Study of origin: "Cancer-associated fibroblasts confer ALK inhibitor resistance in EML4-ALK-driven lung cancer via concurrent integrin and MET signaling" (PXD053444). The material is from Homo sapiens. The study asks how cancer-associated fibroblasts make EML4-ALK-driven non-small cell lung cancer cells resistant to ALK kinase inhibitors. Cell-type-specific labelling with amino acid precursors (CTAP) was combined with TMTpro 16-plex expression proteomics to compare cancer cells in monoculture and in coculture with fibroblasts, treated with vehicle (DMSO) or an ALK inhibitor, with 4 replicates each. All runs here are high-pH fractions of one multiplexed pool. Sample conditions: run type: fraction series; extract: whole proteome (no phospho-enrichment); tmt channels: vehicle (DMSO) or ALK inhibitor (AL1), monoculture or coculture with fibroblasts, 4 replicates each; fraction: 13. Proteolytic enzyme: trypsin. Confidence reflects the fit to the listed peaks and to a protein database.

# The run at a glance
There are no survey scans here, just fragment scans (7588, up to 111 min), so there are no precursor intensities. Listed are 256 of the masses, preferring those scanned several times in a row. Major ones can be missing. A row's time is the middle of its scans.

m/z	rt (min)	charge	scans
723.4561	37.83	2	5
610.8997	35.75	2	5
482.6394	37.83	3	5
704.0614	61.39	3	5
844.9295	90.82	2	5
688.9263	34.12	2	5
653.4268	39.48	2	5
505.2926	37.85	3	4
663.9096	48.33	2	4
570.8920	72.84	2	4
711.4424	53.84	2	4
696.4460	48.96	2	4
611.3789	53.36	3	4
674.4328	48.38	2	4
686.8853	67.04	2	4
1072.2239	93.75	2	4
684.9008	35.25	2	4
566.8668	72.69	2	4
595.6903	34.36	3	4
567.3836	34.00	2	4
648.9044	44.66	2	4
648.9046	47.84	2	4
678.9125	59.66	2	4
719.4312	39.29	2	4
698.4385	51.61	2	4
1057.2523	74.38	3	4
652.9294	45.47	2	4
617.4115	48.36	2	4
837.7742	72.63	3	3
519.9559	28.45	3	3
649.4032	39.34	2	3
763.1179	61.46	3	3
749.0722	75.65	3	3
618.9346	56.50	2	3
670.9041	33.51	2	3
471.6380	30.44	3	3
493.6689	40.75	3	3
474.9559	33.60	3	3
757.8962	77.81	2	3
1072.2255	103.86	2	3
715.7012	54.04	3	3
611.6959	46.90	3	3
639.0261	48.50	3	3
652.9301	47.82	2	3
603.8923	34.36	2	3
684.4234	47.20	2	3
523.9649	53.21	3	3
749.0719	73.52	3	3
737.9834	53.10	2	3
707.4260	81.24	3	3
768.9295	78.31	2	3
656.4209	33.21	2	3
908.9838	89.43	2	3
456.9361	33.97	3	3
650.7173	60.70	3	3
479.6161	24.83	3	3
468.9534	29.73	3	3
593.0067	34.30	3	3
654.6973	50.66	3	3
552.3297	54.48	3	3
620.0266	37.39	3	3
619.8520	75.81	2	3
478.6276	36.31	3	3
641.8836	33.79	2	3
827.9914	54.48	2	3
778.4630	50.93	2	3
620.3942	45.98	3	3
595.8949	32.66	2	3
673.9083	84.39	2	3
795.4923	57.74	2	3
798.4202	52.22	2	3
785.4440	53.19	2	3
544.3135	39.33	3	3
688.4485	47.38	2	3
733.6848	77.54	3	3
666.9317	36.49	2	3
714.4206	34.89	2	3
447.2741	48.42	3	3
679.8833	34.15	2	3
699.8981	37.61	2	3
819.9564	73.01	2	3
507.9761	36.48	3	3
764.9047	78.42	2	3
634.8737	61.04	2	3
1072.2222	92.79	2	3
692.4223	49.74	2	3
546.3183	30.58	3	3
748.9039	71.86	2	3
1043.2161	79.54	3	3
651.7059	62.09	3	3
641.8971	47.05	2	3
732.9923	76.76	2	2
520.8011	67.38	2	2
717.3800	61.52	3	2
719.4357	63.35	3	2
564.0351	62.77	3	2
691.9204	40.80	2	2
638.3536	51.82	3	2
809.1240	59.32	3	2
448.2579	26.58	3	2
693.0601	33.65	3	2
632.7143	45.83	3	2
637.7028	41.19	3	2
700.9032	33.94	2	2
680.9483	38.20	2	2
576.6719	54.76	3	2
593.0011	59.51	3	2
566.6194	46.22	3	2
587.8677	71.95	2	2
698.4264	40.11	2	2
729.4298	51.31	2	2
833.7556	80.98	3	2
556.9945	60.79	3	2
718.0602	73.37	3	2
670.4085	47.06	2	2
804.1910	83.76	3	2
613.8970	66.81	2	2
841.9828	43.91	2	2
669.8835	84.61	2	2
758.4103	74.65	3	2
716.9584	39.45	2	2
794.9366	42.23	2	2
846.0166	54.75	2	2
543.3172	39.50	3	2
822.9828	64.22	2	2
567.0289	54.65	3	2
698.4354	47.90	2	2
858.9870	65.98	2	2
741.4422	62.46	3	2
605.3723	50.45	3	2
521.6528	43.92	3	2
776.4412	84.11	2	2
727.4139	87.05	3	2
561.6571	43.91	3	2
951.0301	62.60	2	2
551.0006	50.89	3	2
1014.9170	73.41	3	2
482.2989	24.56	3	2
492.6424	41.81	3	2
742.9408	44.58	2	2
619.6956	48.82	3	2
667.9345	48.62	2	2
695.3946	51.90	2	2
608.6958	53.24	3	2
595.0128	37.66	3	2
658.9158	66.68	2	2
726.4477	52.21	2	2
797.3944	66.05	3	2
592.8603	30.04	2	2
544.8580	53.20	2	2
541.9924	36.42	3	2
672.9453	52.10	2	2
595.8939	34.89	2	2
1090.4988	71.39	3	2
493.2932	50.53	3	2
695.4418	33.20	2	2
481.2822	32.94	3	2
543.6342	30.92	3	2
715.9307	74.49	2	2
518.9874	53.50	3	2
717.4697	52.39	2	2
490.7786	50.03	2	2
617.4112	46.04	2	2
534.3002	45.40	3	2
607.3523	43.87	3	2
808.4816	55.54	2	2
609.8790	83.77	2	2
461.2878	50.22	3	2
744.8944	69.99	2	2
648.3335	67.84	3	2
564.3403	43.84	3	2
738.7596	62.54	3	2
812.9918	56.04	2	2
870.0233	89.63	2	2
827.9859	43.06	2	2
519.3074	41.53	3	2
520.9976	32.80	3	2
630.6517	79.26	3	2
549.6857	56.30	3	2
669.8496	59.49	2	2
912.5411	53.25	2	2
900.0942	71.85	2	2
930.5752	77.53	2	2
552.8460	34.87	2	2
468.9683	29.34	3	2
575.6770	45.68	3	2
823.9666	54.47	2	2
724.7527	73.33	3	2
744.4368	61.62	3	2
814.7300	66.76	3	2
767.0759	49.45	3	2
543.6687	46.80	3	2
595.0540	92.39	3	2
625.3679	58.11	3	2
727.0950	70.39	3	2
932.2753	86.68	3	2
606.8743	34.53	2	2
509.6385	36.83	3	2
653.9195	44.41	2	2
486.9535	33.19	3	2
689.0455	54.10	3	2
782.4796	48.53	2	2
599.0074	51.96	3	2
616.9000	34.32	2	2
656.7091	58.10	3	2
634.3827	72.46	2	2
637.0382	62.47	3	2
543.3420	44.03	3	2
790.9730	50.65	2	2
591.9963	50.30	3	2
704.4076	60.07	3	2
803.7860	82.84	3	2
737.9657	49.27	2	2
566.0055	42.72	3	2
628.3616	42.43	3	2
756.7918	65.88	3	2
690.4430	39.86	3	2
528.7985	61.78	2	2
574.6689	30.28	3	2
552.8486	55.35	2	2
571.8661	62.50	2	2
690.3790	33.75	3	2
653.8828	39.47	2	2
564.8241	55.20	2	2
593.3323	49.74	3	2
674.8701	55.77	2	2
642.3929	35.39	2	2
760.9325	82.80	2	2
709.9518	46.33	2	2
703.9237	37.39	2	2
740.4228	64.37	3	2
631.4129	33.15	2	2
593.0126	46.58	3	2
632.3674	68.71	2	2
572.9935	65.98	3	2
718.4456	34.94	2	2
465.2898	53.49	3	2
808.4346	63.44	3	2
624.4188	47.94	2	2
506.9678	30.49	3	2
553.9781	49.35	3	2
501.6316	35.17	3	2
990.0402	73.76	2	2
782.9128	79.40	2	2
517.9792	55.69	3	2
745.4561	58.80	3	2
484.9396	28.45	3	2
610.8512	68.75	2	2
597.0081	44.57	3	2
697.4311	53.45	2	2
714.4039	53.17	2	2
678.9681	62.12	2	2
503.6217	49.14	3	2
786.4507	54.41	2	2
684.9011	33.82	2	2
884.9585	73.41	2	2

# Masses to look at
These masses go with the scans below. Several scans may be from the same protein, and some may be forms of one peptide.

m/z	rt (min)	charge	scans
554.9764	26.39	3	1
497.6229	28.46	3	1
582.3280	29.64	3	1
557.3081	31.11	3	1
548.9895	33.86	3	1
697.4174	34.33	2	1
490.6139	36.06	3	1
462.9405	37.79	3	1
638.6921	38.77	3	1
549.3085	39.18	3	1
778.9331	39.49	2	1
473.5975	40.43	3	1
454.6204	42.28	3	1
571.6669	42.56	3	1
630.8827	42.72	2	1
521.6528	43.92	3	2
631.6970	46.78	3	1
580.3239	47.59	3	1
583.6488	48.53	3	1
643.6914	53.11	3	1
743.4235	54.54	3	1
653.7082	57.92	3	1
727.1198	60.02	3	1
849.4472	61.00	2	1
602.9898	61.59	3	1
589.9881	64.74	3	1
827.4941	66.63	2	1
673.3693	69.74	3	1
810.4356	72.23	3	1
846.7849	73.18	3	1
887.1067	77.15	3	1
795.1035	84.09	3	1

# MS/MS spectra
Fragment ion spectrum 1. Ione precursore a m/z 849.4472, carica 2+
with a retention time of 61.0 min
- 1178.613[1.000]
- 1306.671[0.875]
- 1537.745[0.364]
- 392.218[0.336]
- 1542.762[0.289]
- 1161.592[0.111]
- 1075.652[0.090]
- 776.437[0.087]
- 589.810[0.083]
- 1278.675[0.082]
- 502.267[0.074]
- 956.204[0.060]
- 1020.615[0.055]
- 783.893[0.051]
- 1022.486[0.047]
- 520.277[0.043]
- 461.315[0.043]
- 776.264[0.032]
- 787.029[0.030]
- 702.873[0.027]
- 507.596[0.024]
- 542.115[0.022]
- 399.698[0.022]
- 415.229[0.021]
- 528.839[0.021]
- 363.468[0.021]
Annotation: 392.218 -> y3; 461.315 -> b1; 502.267 -> y4-H2O; 520.277 -> y4; 589.810 -> b7++; 776.437 -> b3; 783.893 -> b10++; 1161.592 -> b7-NH3; 1178.613 -> b7; 1278.675 -> a8; 1306.671 -> b8
Peptide: (tmtpro)-RWELSSDQPYL (prob. 98%)

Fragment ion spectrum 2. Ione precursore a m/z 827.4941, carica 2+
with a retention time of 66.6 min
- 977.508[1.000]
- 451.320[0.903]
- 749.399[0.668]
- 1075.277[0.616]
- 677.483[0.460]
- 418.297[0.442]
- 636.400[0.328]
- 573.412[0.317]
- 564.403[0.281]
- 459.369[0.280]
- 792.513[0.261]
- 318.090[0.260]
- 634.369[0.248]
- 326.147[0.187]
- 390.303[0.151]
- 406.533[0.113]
Annotation: 390.303 -> a1; 418.297 -> b1; 451.320 -> y1; 564.403 -> y2; 634.369 -> b3; 677.483 -> y3; 749.399 -> b4; 792.513 -> y4; 977.508 -> b6
Peptide: (tmtpro)-LSEDIDLLK(tmtpro) (prob. 90%)

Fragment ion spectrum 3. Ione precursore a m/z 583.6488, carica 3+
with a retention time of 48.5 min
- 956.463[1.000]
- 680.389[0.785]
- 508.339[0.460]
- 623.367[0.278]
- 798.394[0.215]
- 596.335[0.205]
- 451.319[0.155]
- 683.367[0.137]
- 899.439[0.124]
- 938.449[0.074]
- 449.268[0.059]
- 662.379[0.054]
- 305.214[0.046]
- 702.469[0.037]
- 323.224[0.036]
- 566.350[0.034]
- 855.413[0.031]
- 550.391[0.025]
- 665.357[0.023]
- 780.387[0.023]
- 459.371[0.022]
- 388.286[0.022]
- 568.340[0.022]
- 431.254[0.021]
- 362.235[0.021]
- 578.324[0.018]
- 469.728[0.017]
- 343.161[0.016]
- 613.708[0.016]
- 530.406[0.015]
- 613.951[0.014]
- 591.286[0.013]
Annotation: 305.214 -> intact tag; 343.161 -> int. GLGD; 362.235 -> b1; 431.254 -> b2-H2O; 449.268 -> b2; 451.319 -> y1; 508.339 -> y2; 568.340 -> a3; 578.324 -> b3-H2O; 596.335 -> b3; 623.367 -> y3; 662.379 -> y4-H2O; 665.357 -> b4-H2O; 680.389 -> y4; 683.367 -> b4; 780.387 -> b5-H2O; 798.394 -> b5; 899.439 -> b6; 938.449 -> b7-H2O; 956.463 -> b7
Peptide: (tmtpro)-GSFSDTGLGDGK(tmtpro) (prob. 99%)

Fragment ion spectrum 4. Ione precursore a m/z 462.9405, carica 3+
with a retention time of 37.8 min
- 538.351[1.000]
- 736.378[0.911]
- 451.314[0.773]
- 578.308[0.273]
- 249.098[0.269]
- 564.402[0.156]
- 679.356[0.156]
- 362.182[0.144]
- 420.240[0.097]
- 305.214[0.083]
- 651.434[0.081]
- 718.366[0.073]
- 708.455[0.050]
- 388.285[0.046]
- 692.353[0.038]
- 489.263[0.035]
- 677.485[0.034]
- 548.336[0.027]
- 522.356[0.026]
Annotation: 305.214 -> intact tag; 420.240 -> b1; 451.314 -> y1; 489.263 -> b2-H2O; 538.351 -> y2; 578.308 -> b3; 651.434 -> y3; 679.356 -> b4; 708.455 -> y4; 718.366 -> b5-H2O; 736.378 -> b5
Peptide: (tmtpro)-DSATGLSK(tmtpro) (prob. 99%)

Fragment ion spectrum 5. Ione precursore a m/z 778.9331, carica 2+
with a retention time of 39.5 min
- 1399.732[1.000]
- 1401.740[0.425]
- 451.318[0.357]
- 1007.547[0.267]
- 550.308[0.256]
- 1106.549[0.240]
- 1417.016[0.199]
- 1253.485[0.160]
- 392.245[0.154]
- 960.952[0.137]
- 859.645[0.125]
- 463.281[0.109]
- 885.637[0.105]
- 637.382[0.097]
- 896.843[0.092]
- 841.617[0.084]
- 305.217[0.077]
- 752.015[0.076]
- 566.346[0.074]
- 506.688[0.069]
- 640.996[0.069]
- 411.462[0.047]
Annotation: 392.245 -> b1; 451.318 -> y1; 463.281 -> b2; 550.308 -> b3; 566.346 -> y2; 637.382 -> y3; 1007.547 -> y6; 1106.549 -> b8
Peptide: (tmtpro)-SASPC(cam)IADK(tmtpro) (prob. 99%)

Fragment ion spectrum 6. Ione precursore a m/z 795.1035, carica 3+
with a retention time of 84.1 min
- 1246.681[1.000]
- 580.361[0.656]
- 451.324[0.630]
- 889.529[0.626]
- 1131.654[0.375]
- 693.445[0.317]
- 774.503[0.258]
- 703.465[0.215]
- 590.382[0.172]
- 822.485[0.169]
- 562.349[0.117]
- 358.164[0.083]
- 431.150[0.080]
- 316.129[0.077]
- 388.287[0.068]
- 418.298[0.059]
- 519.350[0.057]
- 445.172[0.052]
Annotation: 316.129 -> int. WE; 418.298 -> b1; 445.172 -> int. WEE; 451.324 -> y1; 519.350 -> b2; 562.349 -> y2-H2O; 580.361 -> y2; 590.382 -> b3; 693.445 -> y3; 703.465 -> b4; 774.503 -> b5; 822.485 -> y4; 889.529 -> b6; 1131.654 -> b8; 1246.681 -> b9
Peptide: (tmtpro)-LTALADLEDWEELEK(tmtpro) (prob. 99%)

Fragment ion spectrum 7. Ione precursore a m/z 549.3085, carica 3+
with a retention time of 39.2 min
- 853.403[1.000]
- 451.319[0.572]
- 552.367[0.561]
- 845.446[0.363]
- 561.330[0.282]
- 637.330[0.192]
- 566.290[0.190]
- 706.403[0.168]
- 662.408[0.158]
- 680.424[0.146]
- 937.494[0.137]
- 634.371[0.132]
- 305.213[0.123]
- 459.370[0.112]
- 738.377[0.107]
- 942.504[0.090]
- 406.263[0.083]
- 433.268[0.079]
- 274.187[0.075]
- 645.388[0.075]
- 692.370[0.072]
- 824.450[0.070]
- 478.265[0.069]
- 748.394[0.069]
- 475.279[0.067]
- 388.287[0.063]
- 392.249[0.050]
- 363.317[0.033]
Annotation: 305.213 -> intact tag; 406.263 -> b1; 451.319 -> y1; 552.367 -> y2; 566.290 -> b2; 637.330 -> b3; 662.408 -> y3-H2O; 680.424 -> y3; 738.377 -> b4; 853.403 -> b5
Peptide: (tmtpro)-TC(cam)ATDLQTK(tmtpro) (prob. 99%)

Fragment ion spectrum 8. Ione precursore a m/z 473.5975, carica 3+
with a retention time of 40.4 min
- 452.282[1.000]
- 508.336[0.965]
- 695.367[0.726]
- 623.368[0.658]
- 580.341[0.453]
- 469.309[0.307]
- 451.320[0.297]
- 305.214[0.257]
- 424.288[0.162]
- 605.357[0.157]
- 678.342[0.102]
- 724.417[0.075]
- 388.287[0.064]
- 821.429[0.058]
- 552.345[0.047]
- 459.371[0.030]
Annotation: 305.214 -> intact tag; 424.288 -> a1; 451.320 -> y1; 452.282 -> b1; 508.336 -> y2; 552.345 -> a2; 580.341 -> b2; 605.357 -> y3-H2O; 623.368 -> y3; 678.342 -> b3-NH3; 695.367 -> b3; 724.417 -> y4; 821.429 -> y5-H2O
Peptide: (tmtpro)-FQDTDGK(tmtpro) (prob. 99%)

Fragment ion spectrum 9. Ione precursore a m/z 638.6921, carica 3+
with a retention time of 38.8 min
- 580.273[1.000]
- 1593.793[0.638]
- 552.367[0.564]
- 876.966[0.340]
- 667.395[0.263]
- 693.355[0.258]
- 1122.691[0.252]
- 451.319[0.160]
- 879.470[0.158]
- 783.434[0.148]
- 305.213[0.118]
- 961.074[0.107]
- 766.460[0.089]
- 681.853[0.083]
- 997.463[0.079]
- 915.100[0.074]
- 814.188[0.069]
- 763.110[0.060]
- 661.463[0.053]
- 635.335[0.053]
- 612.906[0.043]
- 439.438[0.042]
Annotation: 305.213 -> intact tag; 451.319 -> y1; 552.367 -> y2; 580.273 -> b2; 667.395 -> y3; 681.853 -> b9++; 693.355 -> b3; 766.460 -> y4
Peptide: (tmtpro)-C(cam)DLPTRTVDTK(tmtpro) (prob. 98%)

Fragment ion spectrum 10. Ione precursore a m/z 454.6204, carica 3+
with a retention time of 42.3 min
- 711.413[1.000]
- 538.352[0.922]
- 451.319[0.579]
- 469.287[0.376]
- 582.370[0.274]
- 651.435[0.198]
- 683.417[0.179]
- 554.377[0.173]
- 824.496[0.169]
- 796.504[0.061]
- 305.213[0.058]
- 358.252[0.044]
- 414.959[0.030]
Annotation: 305.213 -> intact tag; 451.319 -> y1; 469.287 -> b4; 538.352 -> y2; 554.377 -> a5; 582.370 -> b5; 651.435 -> y3; 683.417 -> a6; 711.413 -> b6; 796.504 -> a7; 824.496 -> b7
Peptide: ARLQLELSK(tmtpro) (prob. 99%)

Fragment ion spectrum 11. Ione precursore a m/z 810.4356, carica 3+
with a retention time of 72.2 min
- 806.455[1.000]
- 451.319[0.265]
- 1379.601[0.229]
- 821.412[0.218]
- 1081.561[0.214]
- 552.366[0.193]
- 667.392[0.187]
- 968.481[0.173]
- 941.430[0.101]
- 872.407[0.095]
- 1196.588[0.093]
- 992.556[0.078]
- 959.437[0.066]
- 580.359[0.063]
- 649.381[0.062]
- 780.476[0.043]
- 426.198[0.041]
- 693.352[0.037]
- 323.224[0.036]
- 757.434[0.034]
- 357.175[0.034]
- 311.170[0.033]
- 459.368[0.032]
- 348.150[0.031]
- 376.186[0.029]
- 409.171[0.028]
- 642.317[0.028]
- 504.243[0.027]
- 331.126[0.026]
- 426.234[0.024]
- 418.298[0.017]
Annotation: 357.175 -> int. IDQ; 376.186 -> int. FID; 451.319 -> y1; 504.243 -> int. QFID; 580.359 -> y2; 693.352 -> b3; 806.455 -> y4; 821.412 -> b4; 968.481 -> b5; 992.556 -> y6; 1081.561 -> b6; 1196.588 -> b7
Peptide: (tmtpro)-DC(cam)LQFIDQLSVPEEK(tmtpro) (prob. 99%)

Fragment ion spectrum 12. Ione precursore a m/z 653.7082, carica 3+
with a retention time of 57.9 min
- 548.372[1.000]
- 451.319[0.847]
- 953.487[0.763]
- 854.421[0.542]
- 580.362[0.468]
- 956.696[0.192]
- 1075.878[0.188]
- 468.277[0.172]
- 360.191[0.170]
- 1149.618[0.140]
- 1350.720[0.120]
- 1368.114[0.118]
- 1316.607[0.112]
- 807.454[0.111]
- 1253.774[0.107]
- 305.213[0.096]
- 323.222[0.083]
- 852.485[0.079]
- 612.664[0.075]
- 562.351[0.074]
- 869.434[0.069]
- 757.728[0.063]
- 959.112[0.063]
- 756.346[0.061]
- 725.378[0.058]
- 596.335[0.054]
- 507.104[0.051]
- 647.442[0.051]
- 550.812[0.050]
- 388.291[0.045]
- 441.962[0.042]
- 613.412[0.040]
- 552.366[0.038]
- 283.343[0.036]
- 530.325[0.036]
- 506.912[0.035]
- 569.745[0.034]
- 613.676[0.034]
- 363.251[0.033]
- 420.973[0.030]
Annotation: 305.213 -> intact tag; 360.191 -> int. PVY; 451.319 -> y1; 468.277 -> b1; 548.372 -> y2; 596.335 -> b2; 647.442 -> y3; 725.378 -> b3; 854.421 -> b4; 953.487 -> b5; 1149.618 -> b7
Peptide: (tmtpro)-YQEEVPVYVPK(tmtpro) (prob. 99%)

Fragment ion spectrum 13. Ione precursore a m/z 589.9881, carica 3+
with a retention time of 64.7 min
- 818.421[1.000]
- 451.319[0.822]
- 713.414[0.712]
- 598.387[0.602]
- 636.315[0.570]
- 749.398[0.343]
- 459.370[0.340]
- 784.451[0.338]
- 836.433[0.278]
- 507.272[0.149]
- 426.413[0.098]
Annotation: 451.319 -> y1; 507.272 -> b2; 598.387 -> y2; 636.315 -> b3; 713.414 -> y3; 749.398 -> b4; 784.451 -> y4; 818.421 -> b5-H2O; 836.433 -> b5
Peptide: (tmtpro)-SDEISFADFK(tmtpro) as its M+1 isotope (prob. 99%)

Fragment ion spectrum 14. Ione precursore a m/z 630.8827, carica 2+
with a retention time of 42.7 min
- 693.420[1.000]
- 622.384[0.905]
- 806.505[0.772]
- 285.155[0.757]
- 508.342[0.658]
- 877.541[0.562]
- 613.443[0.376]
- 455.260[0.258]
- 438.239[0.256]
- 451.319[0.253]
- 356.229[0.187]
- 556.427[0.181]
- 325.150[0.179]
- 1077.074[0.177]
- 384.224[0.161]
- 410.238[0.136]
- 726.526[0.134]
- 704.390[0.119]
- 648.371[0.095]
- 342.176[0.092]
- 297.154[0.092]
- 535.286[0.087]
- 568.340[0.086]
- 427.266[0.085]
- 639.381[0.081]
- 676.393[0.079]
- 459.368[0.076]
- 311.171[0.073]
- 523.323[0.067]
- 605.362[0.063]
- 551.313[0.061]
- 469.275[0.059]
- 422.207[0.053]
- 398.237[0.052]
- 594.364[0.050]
Annotation: 285.155 -> b3; 356.229 -> a4; 384.224 -> b4; 398.237 -> int. INVA; 427.266 -> a5; 438.239 -> b5-NH3; 451.319 -> y1; 455.260 -> b5; 508.342 -> y2; 551.313 -> b6-NH3; 568.340 -> b6; 605.362 -> y3-NH3; 622.384 -> y3; 639.381 -> b7; 676.393 -> y4-NH3; 693.420 -> y4; 806.505 -> y5; 877.541 -> y6
Peptide: GINVALANGK(tmtpro) (prob. 99%)

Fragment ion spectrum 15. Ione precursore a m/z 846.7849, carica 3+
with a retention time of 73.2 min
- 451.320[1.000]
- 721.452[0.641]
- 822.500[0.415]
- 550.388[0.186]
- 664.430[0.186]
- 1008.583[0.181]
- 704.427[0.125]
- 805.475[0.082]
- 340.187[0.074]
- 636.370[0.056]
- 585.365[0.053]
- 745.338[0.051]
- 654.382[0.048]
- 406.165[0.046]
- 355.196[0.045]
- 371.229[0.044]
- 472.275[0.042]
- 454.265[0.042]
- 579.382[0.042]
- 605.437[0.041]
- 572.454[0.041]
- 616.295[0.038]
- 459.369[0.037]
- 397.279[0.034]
Annotation: 340.187 -> int. PEL; 371.229 -> b4; 451.320 -> y1; 454.265 -> b5-H2O; 472.275 -> b5; 550.388 -> y2; 585.365 -> b6; 616.295 -> int. PELFE; 654.382 -> b7-H2O; 664.430 -> y3; 704.427 -> y4-NH3; 721.452 -> y4; 745.338 -> int. PELFEE; 805.475 -> y5-NH3; 822.500 -> y5; 1008.583 -> y6
Peptide: IVASTLSNPELFEEWTGNVK(tmtpro) (prob. 90%)

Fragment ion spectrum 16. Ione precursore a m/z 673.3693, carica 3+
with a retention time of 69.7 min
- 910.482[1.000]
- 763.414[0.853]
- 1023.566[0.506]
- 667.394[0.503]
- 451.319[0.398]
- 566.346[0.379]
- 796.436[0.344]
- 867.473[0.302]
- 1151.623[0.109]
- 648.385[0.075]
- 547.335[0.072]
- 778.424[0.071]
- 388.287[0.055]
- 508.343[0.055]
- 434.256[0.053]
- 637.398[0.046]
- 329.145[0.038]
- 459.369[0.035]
Annotation: 329.145 -> int. QAE; 434.256 -> b1; 451.319 -> y1; 547.335 -> b2; 566.346 -> y2; 648.385 -> b3; 667.394 -> y3; 763.414 -> b4; 778.424 -> y4-H2O; 796.436 -> y4; 867.473 -> y5; 910.482 -> b5; 1023.566 -> b6; 1151.623 -> b7
Peptide: (tmtpro)-ELTDFLQAETDK(tmtpro) (prob. 99%)

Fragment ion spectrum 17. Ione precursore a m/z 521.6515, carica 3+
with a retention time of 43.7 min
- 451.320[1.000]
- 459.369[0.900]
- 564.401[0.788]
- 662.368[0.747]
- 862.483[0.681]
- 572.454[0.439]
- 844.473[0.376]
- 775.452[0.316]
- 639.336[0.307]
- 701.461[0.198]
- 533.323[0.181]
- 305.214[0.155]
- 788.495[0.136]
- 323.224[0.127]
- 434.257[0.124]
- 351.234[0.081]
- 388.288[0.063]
Annotation: 305.214 -> intact tag; 351.234 -> y3++; 434.257 -> b1; 451.320 -> y1; 533.323 -> b2; 564.401 -> y2; 662.368 -> b3; 701.461 -> y3; 775.452 -> b4; 788.495 -> y4; 844.473 -> b5-H2O; 862.483 -> b5
Peptide: (tmtpro)-EVEISHLK(tmtpro) (prob. 99%)

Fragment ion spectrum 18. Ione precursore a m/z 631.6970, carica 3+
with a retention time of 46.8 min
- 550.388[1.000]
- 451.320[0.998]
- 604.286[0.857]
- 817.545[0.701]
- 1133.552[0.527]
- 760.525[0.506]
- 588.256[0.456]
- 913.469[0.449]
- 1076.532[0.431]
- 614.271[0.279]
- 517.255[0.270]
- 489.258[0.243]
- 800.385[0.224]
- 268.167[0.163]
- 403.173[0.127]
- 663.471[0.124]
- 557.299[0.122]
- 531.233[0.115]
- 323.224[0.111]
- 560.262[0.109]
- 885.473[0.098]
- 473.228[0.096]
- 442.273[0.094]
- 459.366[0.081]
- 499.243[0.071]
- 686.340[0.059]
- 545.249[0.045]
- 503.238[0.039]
Annotation: 268.167 -> int. GPI; 442.273 -> b1; 451.320 -> y1; 550.388 -> y2; 557.299 -> b2; 663.471 -> y3; 686.340 -> b3; 760.525 -> y4; 800.385 -> b4; 817.545 -> y5; 885.473 -> a5; 913.469 -> b5; 1076.532 -> b6; 1133.552 -> b7
Peptide: (tmtpro)-HDENLYGPIVK(tmtpro) (prob. 99%)

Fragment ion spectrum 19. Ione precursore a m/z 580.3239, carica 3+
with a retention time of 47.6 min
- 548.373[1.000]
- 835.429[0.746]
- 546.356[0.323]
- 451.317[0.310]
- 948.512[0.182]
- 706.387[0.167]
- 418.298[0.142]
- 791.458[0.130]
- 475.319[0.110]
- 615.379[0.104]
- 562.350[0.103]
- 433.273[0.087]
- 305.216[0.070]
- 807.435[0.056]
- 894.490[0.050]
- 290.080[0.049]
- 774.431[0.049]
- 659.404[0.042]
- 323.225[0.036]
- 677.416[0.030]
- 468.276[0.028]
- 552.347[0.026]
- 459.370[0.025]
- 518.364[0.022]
Annotation: 290.080 -> int. C(cam)E; 305.216 -> intact tag; 418.298 -> b1; 451.317 -> y1; 475.319 -> b2; 518.364 -> a3; 546.356 -> b3; 548.373 -> y2; 659.404 -> y3-H2O; 677.416 -> y3; 706.387 -> b4; 774.431 -> y4-NH3; 791.458 -> y4; 807.435 -> a5; 835.429 -> b5; 948.512 -> b6
Peptide: (tmtpro)-IGAC(cam)ELNEPK(tmtpro) (prob. 99%)

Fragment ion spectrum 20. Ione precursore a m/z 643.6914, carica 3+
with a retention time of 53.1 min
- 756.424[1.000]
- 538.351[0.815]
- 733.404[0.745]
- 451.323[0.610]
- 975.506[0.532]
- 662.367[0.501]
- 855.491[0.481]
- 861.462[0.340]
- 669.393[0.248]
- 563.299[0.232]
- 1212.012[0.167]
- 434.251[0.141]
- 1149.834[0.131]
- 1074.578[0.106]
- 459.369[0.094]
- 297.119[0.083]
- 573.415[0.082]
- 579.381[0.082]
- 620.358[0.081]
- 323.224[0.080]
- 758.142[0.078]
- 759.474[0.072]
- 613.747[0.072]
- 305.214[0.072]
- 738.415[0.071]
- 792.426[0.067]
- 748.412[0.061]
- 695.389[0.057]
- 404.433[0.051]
Annotation: 305.214 -> intact tag; 451.323 -> y1; 538.351 -> y2; 563.299 -> b2; 662.367 -> b3; 669.393 -> y3; 733.404 -> b4; 738.415 -> y4-H2O; 748.412 -> y11++; 756.424 -> y4; 855.491 -> y5; 861.462 -> b5; 975.506 -> b6; 1074.578 -> b7
Peptide: (tmtpro)-EEVAQNVVSMSK(tmtpro) (prob. 99%)

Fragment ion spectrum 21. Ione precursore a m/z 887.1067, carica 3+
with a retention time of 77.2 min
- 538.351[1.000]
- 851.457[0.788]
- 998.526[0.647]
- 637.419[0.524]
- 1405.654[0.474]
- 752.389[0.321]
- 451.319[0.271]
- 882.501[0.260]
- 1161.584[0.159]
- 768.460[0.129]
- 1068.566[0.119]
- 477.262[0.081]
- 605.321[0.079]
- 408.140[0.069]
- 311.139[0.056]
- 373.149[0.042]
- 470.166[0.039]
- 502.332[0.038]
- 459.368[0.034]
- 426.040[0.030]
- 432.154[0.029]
Annotation: 311.139 -> int. FY; 373.149 -> int. WGE; 408.140 -> int. YED; 432.154 -> int. GENM; 451.319 -> y1; 477.262 -> b2; 538.351 -> y2; 605.321 -> b3; 637.419 -> y3; 752.389 -> b4; 768.460 -> y4; 851.457 -> b5; 882.501 -> y5; 998.526 -> b6; 1068.566 -> y7; 1161.584 -> b7; 1405.654 -> b9
Peptide: (tmtpro)-GDQFVFYEDWGENMVSK(tmtpro) (prob. 99%)

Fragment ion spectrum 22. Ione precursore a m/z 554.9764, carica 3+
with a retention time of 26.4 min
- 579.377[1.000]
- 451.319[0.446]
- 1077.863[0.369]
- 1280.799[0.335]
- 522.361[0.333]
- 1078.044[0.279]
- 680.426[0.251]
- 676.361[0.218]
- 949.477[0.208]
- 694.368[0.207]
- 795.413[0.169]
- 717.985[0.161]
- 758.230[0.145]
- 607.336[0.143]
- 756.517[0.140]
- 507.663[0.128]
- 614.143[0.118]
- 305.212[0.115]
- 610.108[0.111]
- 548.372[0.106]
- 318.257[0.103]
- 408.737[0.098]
Annotation: 305.212 -> intact tag; 451.319 -> y1; 522.361 -> y2; 579.377 -> y3; 607.336 -> b3; 676.361 -> b4-H2O; 680.426 -> y4; 694.368 -> b4; 795.413 -> b5
Peptide: (tmtpro)-SQSSTSTTGAK(tmtpro) (prob. 99%)

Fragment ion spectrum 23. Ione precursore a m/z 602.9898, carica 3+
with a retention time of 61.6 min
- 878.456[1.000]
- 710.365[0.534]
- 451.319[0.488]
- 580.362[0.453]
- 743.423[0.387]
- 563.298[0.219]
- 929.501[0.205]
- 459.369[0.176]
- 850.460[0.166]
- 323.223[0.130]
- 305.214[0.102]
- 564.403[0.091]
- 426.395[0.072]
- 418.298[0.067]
Annotation: 305.214 -> intact tag; 451.319 -> y1; 563.298 -> b2; 580.362 -> y2; 710.365 -> b3; 743.423 -> y3; 850.460 -> a5; 878.456 -> b5; 929.501 -> y4
Peptide: (tmtpro)-EEFPAWYEK(tmtpro) (prob. 99%)

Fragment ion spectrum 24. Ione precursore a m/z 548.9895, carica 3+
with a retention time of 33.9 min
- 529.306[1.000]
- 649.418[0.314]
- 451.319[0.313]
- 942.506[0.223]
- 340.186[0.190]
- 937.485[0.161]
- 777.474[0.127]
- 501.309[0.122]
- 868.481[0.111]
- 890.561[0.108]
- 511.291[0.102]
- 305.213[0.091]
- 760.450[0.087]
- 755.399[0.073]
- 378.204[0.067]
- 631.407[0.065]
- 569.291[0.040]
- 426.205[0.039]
Annotation: 305.213 -> intact tag; 340.186 -> int. PEL; 378.204 -> b4++; 451.319 -> y1; 501.309 -> a2; 511.291 -> b2-H2O; 529.306 -> b2; 569.291 -> int. PELQT; 631.407 -> y3-H2O; 649.418 -> y3; 755.399 -> b4; 760.450 -> y4-NH3; 777.474 -> y4; 868.481 -> b5; 890.561 -> y5
Peptide: (tmtpro)-SHPELQTPK(tmtpro) (prob. 99%)

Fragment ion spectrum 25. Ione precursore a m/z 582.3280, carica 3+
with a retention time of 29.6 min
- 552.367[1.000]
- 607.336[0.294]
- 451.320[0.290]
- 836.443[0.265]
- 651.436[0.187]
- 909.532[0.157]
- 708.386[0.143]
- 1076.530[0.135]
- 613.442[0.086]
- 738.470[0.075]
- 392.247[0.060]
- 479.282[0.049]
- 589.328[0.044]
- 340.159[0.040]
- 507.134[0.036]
Annotation: 392.247 -> b1; 451.320 -> y1; 479.282 -> b2; 552.367 -> y2; 589.328 -> b3-H2O; 607.336 -> b3; 651.436 -> y3; 708.386 -> b4; 738.470 -> y4; 836.443 -> b5; 909.532 -> y7; 1076.530 -> b9-H2O
Peptide: (tmtpro)-SSQTQGGGSVTK(tmtpro) (prob. 99%)

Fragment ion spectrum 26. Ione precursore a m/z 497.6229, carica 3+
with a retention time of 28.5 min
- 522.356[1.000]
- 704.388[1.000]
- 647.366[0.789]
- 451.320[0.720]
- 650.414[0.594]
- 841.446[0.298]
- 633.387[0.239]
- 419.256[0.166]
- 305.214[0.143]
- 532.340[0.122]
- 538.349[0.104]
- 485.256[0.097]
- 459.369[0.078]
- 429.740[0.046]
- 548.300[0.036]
Annotation: 305.214 -> intact tag; 419.256 -> b1; 451.320 -> y1; 485.256 -> b6++; 522.356 -> y2; 532.340 -> b2; 633.387 -> y3-NH3; 647.366 -> b3; 650.414 -> y3; 704.388 -> b4; 841.446 -> b5
Peptide: (tmtpro)-NIN(deam)GHQAK(tmtpro) (prob. 99%)

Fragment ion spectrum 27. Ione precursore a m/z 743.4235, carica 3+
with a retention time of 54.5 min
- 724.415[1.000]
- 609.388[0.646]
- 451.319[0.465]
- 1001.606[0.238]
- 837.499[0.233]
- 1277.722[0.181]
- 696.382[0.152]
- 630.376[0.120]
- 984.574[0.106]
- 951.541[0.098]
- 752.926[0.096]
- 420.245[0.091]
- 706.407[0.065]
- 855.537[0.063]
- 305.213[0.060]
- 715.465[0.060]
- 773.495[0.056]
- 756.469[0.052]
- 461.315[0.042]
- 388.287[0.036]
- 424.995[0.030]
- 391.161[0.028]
Annotation: 305.213 -> intact tag; 391.161 -> int. FEN; 451.319 -> y1; 461.315 -> b1; 609.388 -> y3; 696.382 -> b9++; 706.407 -> y4-H2O; 724.415 -> y4; 752.926 -> b10++; 756.469 -> b4-NH3; 773.495 -> b4; 837.499 -> y5; 855.537 -> b5-NH3; 951.541 -> y6; 984.574 -> b6-NH3; 1001.606 -> b6; 1277.722 -> b8
Peptide: (tmtpro)-RQALVEFENIDSAK(tmtpro) (prob. 99%)

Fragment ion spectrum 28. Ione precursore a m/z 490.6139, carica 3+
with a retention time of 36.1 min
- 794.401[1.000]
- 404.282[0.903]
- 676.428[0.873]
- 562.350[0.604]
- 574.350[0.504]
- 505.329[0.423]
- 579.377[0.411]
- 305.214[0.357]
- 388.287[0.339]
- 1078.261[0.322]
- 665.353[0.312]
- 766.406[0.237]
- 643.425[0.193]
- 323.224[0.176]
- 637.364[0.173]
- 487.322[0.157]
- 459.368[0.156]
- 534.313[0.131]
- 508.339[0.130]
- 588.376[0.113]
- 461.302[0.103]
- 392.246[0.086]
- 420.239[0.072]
Annotation: 305.214 -> intact tag; 404.282 -> b1; 487.322 -> b2-H2O; 505.329 -> b2; 562.350 -> y2-NH3; 579.377 -> y2; 637.364 -> a3; 665.353 -> b3; 676.428 -> y3; 766.406 -> a4; 794.401 -> b4
Peptide: (tmtpro)-VTC(cam)EPQK(tmtpro) (prob. 95%)

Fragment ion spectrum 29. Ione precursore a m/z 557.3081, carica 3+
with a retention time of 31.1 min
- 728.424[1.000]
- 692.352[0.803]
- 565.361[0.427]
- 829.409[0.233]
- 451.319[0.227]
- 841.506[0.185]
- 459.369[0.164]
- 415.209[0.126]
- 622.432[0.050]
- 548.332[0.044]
Annotation: 415.209 -> b5++; 451.319 -> y1; 548.332 -> y2-NH3; 565.361 -> y2; 692.352 -> b4; 728.424 -> y3; 829.409 -> b5; 841.506 -> y4
Peptide: (tmtpro)-ENSGHIYNK(tmtpro) (prob. 99%)

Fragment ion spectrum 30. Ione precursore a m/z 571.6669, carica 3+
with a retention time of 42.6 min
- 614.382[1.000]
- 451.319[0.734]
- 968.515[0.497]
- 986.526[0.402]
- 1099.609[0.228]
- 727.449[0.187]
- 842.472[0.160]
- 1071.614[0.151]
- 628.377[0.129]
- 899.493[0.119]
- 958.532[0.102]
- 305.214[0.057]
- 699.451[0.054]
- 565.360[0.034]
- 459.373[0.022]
Annotation: 305.214 -> intact tag; 451.319 -> y1; 614.382 -> y2; 628.377 -> b6; 699.451 -> a7; 727.449 -> b7; 842.472 -> b8; 899.493 -> b9; 958.532 -> a10; 968.515 -> b10-H2O; 986.526 -> b10; 1071.614 -> a11; 1099.609 -> b11
Peptide: LRTTVGVDGSLYK(tmtpro) (prob. 99%)

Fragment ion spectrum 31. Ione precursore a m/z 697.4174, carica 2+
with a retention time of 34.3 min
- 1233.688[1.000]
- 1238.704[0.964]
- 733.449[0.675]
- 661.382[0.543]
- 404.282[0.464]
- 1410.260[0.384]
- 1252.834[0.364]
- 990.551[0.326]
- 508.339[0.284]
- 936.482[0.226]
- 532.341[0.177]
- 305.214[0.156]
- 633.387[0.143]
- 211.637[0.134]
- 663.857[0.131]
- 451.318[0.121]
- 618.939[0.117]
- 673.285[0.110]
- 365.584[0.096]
Annotation: 305.214 -> intact tag; 404.282 -> b1; 451.318 -> y1; 508.339 -> y2; 532.341 -> b2; 633.387 -> a3; 661.382 -> b3; 733.449 -> y4; 990.551 -> y6
Peptide: (tmtpro)-VQEPQGK(tmtpro) (prob. 98%)

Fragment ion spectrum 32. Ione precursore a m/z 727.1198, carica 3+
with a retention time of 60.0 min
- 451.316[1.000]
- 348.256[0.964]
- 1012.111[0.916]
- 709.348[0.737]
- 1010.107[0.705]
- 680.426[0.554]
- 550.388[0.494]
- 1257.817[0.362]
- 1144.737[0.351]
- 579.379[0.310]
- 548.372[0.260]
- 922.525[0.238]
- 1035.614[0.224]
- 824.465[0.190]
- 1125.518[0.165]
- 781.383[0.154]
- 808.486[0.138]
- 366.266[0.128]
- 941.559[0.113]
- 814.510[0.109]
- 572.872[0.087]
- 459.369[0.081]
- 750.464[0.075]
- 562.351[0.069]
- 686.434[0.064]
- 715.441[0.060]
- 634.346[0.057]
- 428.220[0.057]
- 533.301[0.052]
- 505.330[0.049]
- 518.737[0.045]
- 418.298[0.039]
Annotation: 451.316 -> y1; 505.330 -> b2; 548.372 -> a3; 562.351 -> y2-NH3; 572.872 -> b8++; 579.379 -> y2; 680.426 -> y3; 686.434 -> b10++; 715.441 -> b4-NH3; 750.464 -> b11++; 808.486 -> y4; 814.510 -> b5-NH3; 922.525 -> y5; 1035.614 -> y6; 1144.737 -> b8; 1257.817 -> b9
Peptide: (tmtpro)-SIARVLTVINQTQK(tmtpro) (prob. 99%)

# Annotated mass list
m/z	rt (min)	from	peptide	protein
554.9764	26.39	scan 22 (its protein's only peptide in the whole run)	(tmtpro)-SQSSTSTTGAK(tmtpro)	TOP2A (rests on one peptide)
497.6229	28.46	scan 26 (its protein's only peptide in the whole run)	(tmtpro)-NIN(deam)GHQAK(tmtpro)	TIMP2 (rests on one peptide)
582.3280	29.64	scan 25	(tmtpro)-SSQTQGGGSVTK(tmtpro)	LMNA
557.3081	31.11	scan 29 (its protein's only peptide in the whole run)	(tmtpro)-ENSGHIYNK(tmtpro)	TMEM9B (rests on one peptide)
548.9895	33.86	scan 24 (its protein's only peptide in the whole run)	(tmtpro)-SHPELQTPK(tmtpro)	TGOLN2 (rests on one peptide)
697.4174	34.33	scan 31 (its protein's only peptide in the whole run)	(tmtpro)-VQEPQGK(tmtpro)	VKORC1 (rests on one peptide)
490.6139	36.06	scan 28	(tmtpro)-VTC(cam)EPQK(tmtpro)	ITGA6
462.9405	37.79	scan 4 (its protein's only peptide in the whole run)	(tmtpro)-DSATGLSK(tmtpro)	U2AF2 (rests on one peptide)
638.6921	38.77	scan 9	(tmtpro)-C(cam)DLPTRTVDTK(tmtpro)	NRAS
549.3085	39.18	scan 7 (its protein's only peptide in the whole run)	(tmtpro)-TC(cam)ATDLQTK(tmtpro)	BPNT1 (rests on one peptide)
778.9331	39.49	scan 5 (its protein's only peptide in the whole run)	(tmtpro)-SASPC(cam)IADK(tmtpro)	PTPN12 (rests on one peptide)
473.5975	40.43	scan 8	(tmtpro)-FQDTDGK(tmtpro)	PGD
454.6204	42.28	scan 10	ARLQLELSK(tmtpro)	LMNA
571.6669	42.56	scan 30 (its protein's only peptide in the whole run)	LRTTVGVDGSLYK(tmtpro)	HK1 (rests on one peptide)
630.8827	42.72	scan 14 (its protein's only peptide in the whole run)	GINVALANGK(tmtpro)	FAM3C (rests on one peptide)
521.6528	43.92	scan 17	(tmtpro)-EVEISHLK(tmtpro)	TRIP11
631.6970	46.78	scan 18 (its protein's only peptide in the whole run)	(tmtpro)-HDENLYGPIVK(tmtpro)	POGLUT2 (rests on one peptide)
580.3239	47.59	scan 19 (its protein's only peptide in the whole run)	(tmtpro)-IGAC(cam)ELNEPK(tmtpro)	DHX29 (rests on one peptide)
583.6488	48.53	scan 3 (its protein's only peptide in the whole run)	(tmtpro)-GSFSDTGLGDGK(tmtpro)	THRAP3 (rests on one peptide)
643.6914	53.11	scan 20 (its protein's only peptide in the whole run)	(tmtpro)-EEVAQNVVSMSK(tmtpro)	NMI (rests on one peptide)
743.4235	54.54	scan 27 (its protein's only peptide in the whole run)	(tmtpro)-RQALVEFENIDSAK(tmtpro)	HNRNPLL (rests on one peptide)
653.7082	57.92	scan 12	(tmtpro)-YQEEVPVYVPK(tmtpro)	ZW10
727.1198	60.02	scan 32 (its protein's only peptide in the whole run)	(tmtpro)-SIARVLTVINQTQK(tmtpro)	RPL35 (rests on one peptide)
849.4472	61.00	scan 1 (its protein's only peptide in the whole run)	(tmtpro)-RWELSSDQPYL	NDUFA7 (rests on one peptide)
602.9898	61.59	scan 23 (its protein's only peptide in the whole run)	(tmtpro)-EEFPAWYEK(tmtpro)	BAZ1B (rests on one peptide)
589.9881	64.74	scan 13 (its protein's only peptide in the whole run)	(tmtpro)-SDEISFADFK(tmtpro) as its M+1 isotope	RAB3GAP1 (rests on one peptide)
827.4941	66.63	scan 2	(tmtpro)-LSEDIDLLK(tmtpro)	ZW10
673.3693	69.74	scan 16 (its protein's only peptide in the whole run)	(tmtpro)-ELTDFLQAETDK(tmtpro)	FOSL1 (rests on one peptide)
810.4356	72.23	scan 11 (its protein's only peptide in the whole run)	(tmtpro)-DC(cam)LQFIDQLSVPEEK(tmtpro)	TBC1D23 (rests on one peptide)
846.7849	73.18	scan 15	IVASTLSNPELFEEWTGNVK(tmtpro)	GOT1
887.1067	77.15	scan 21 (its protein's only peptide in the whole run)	(tmtpro)-GDQFVFYEDWGENMVSK(tmtpro)	APEH (rests on one peptide)
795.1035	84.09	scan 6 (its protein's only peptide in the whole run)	(tmtpro)-LTALADLEDWEELEK(tmtpro)	VPS16 (rests on one peptide)

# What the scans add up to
- Scans 2 and 12: 2 peptides of Centromere/kinetochore protein zw10 homolog (ZW10, O43264). These scans cover residues 66-74 and 709-719 of its 779 residues.
- Scans 10 and 25: 2 peptides of Prelamin-A/C (LMNA, P02545). These scans cover residues 100-108 and 406-417 of its 664 residues.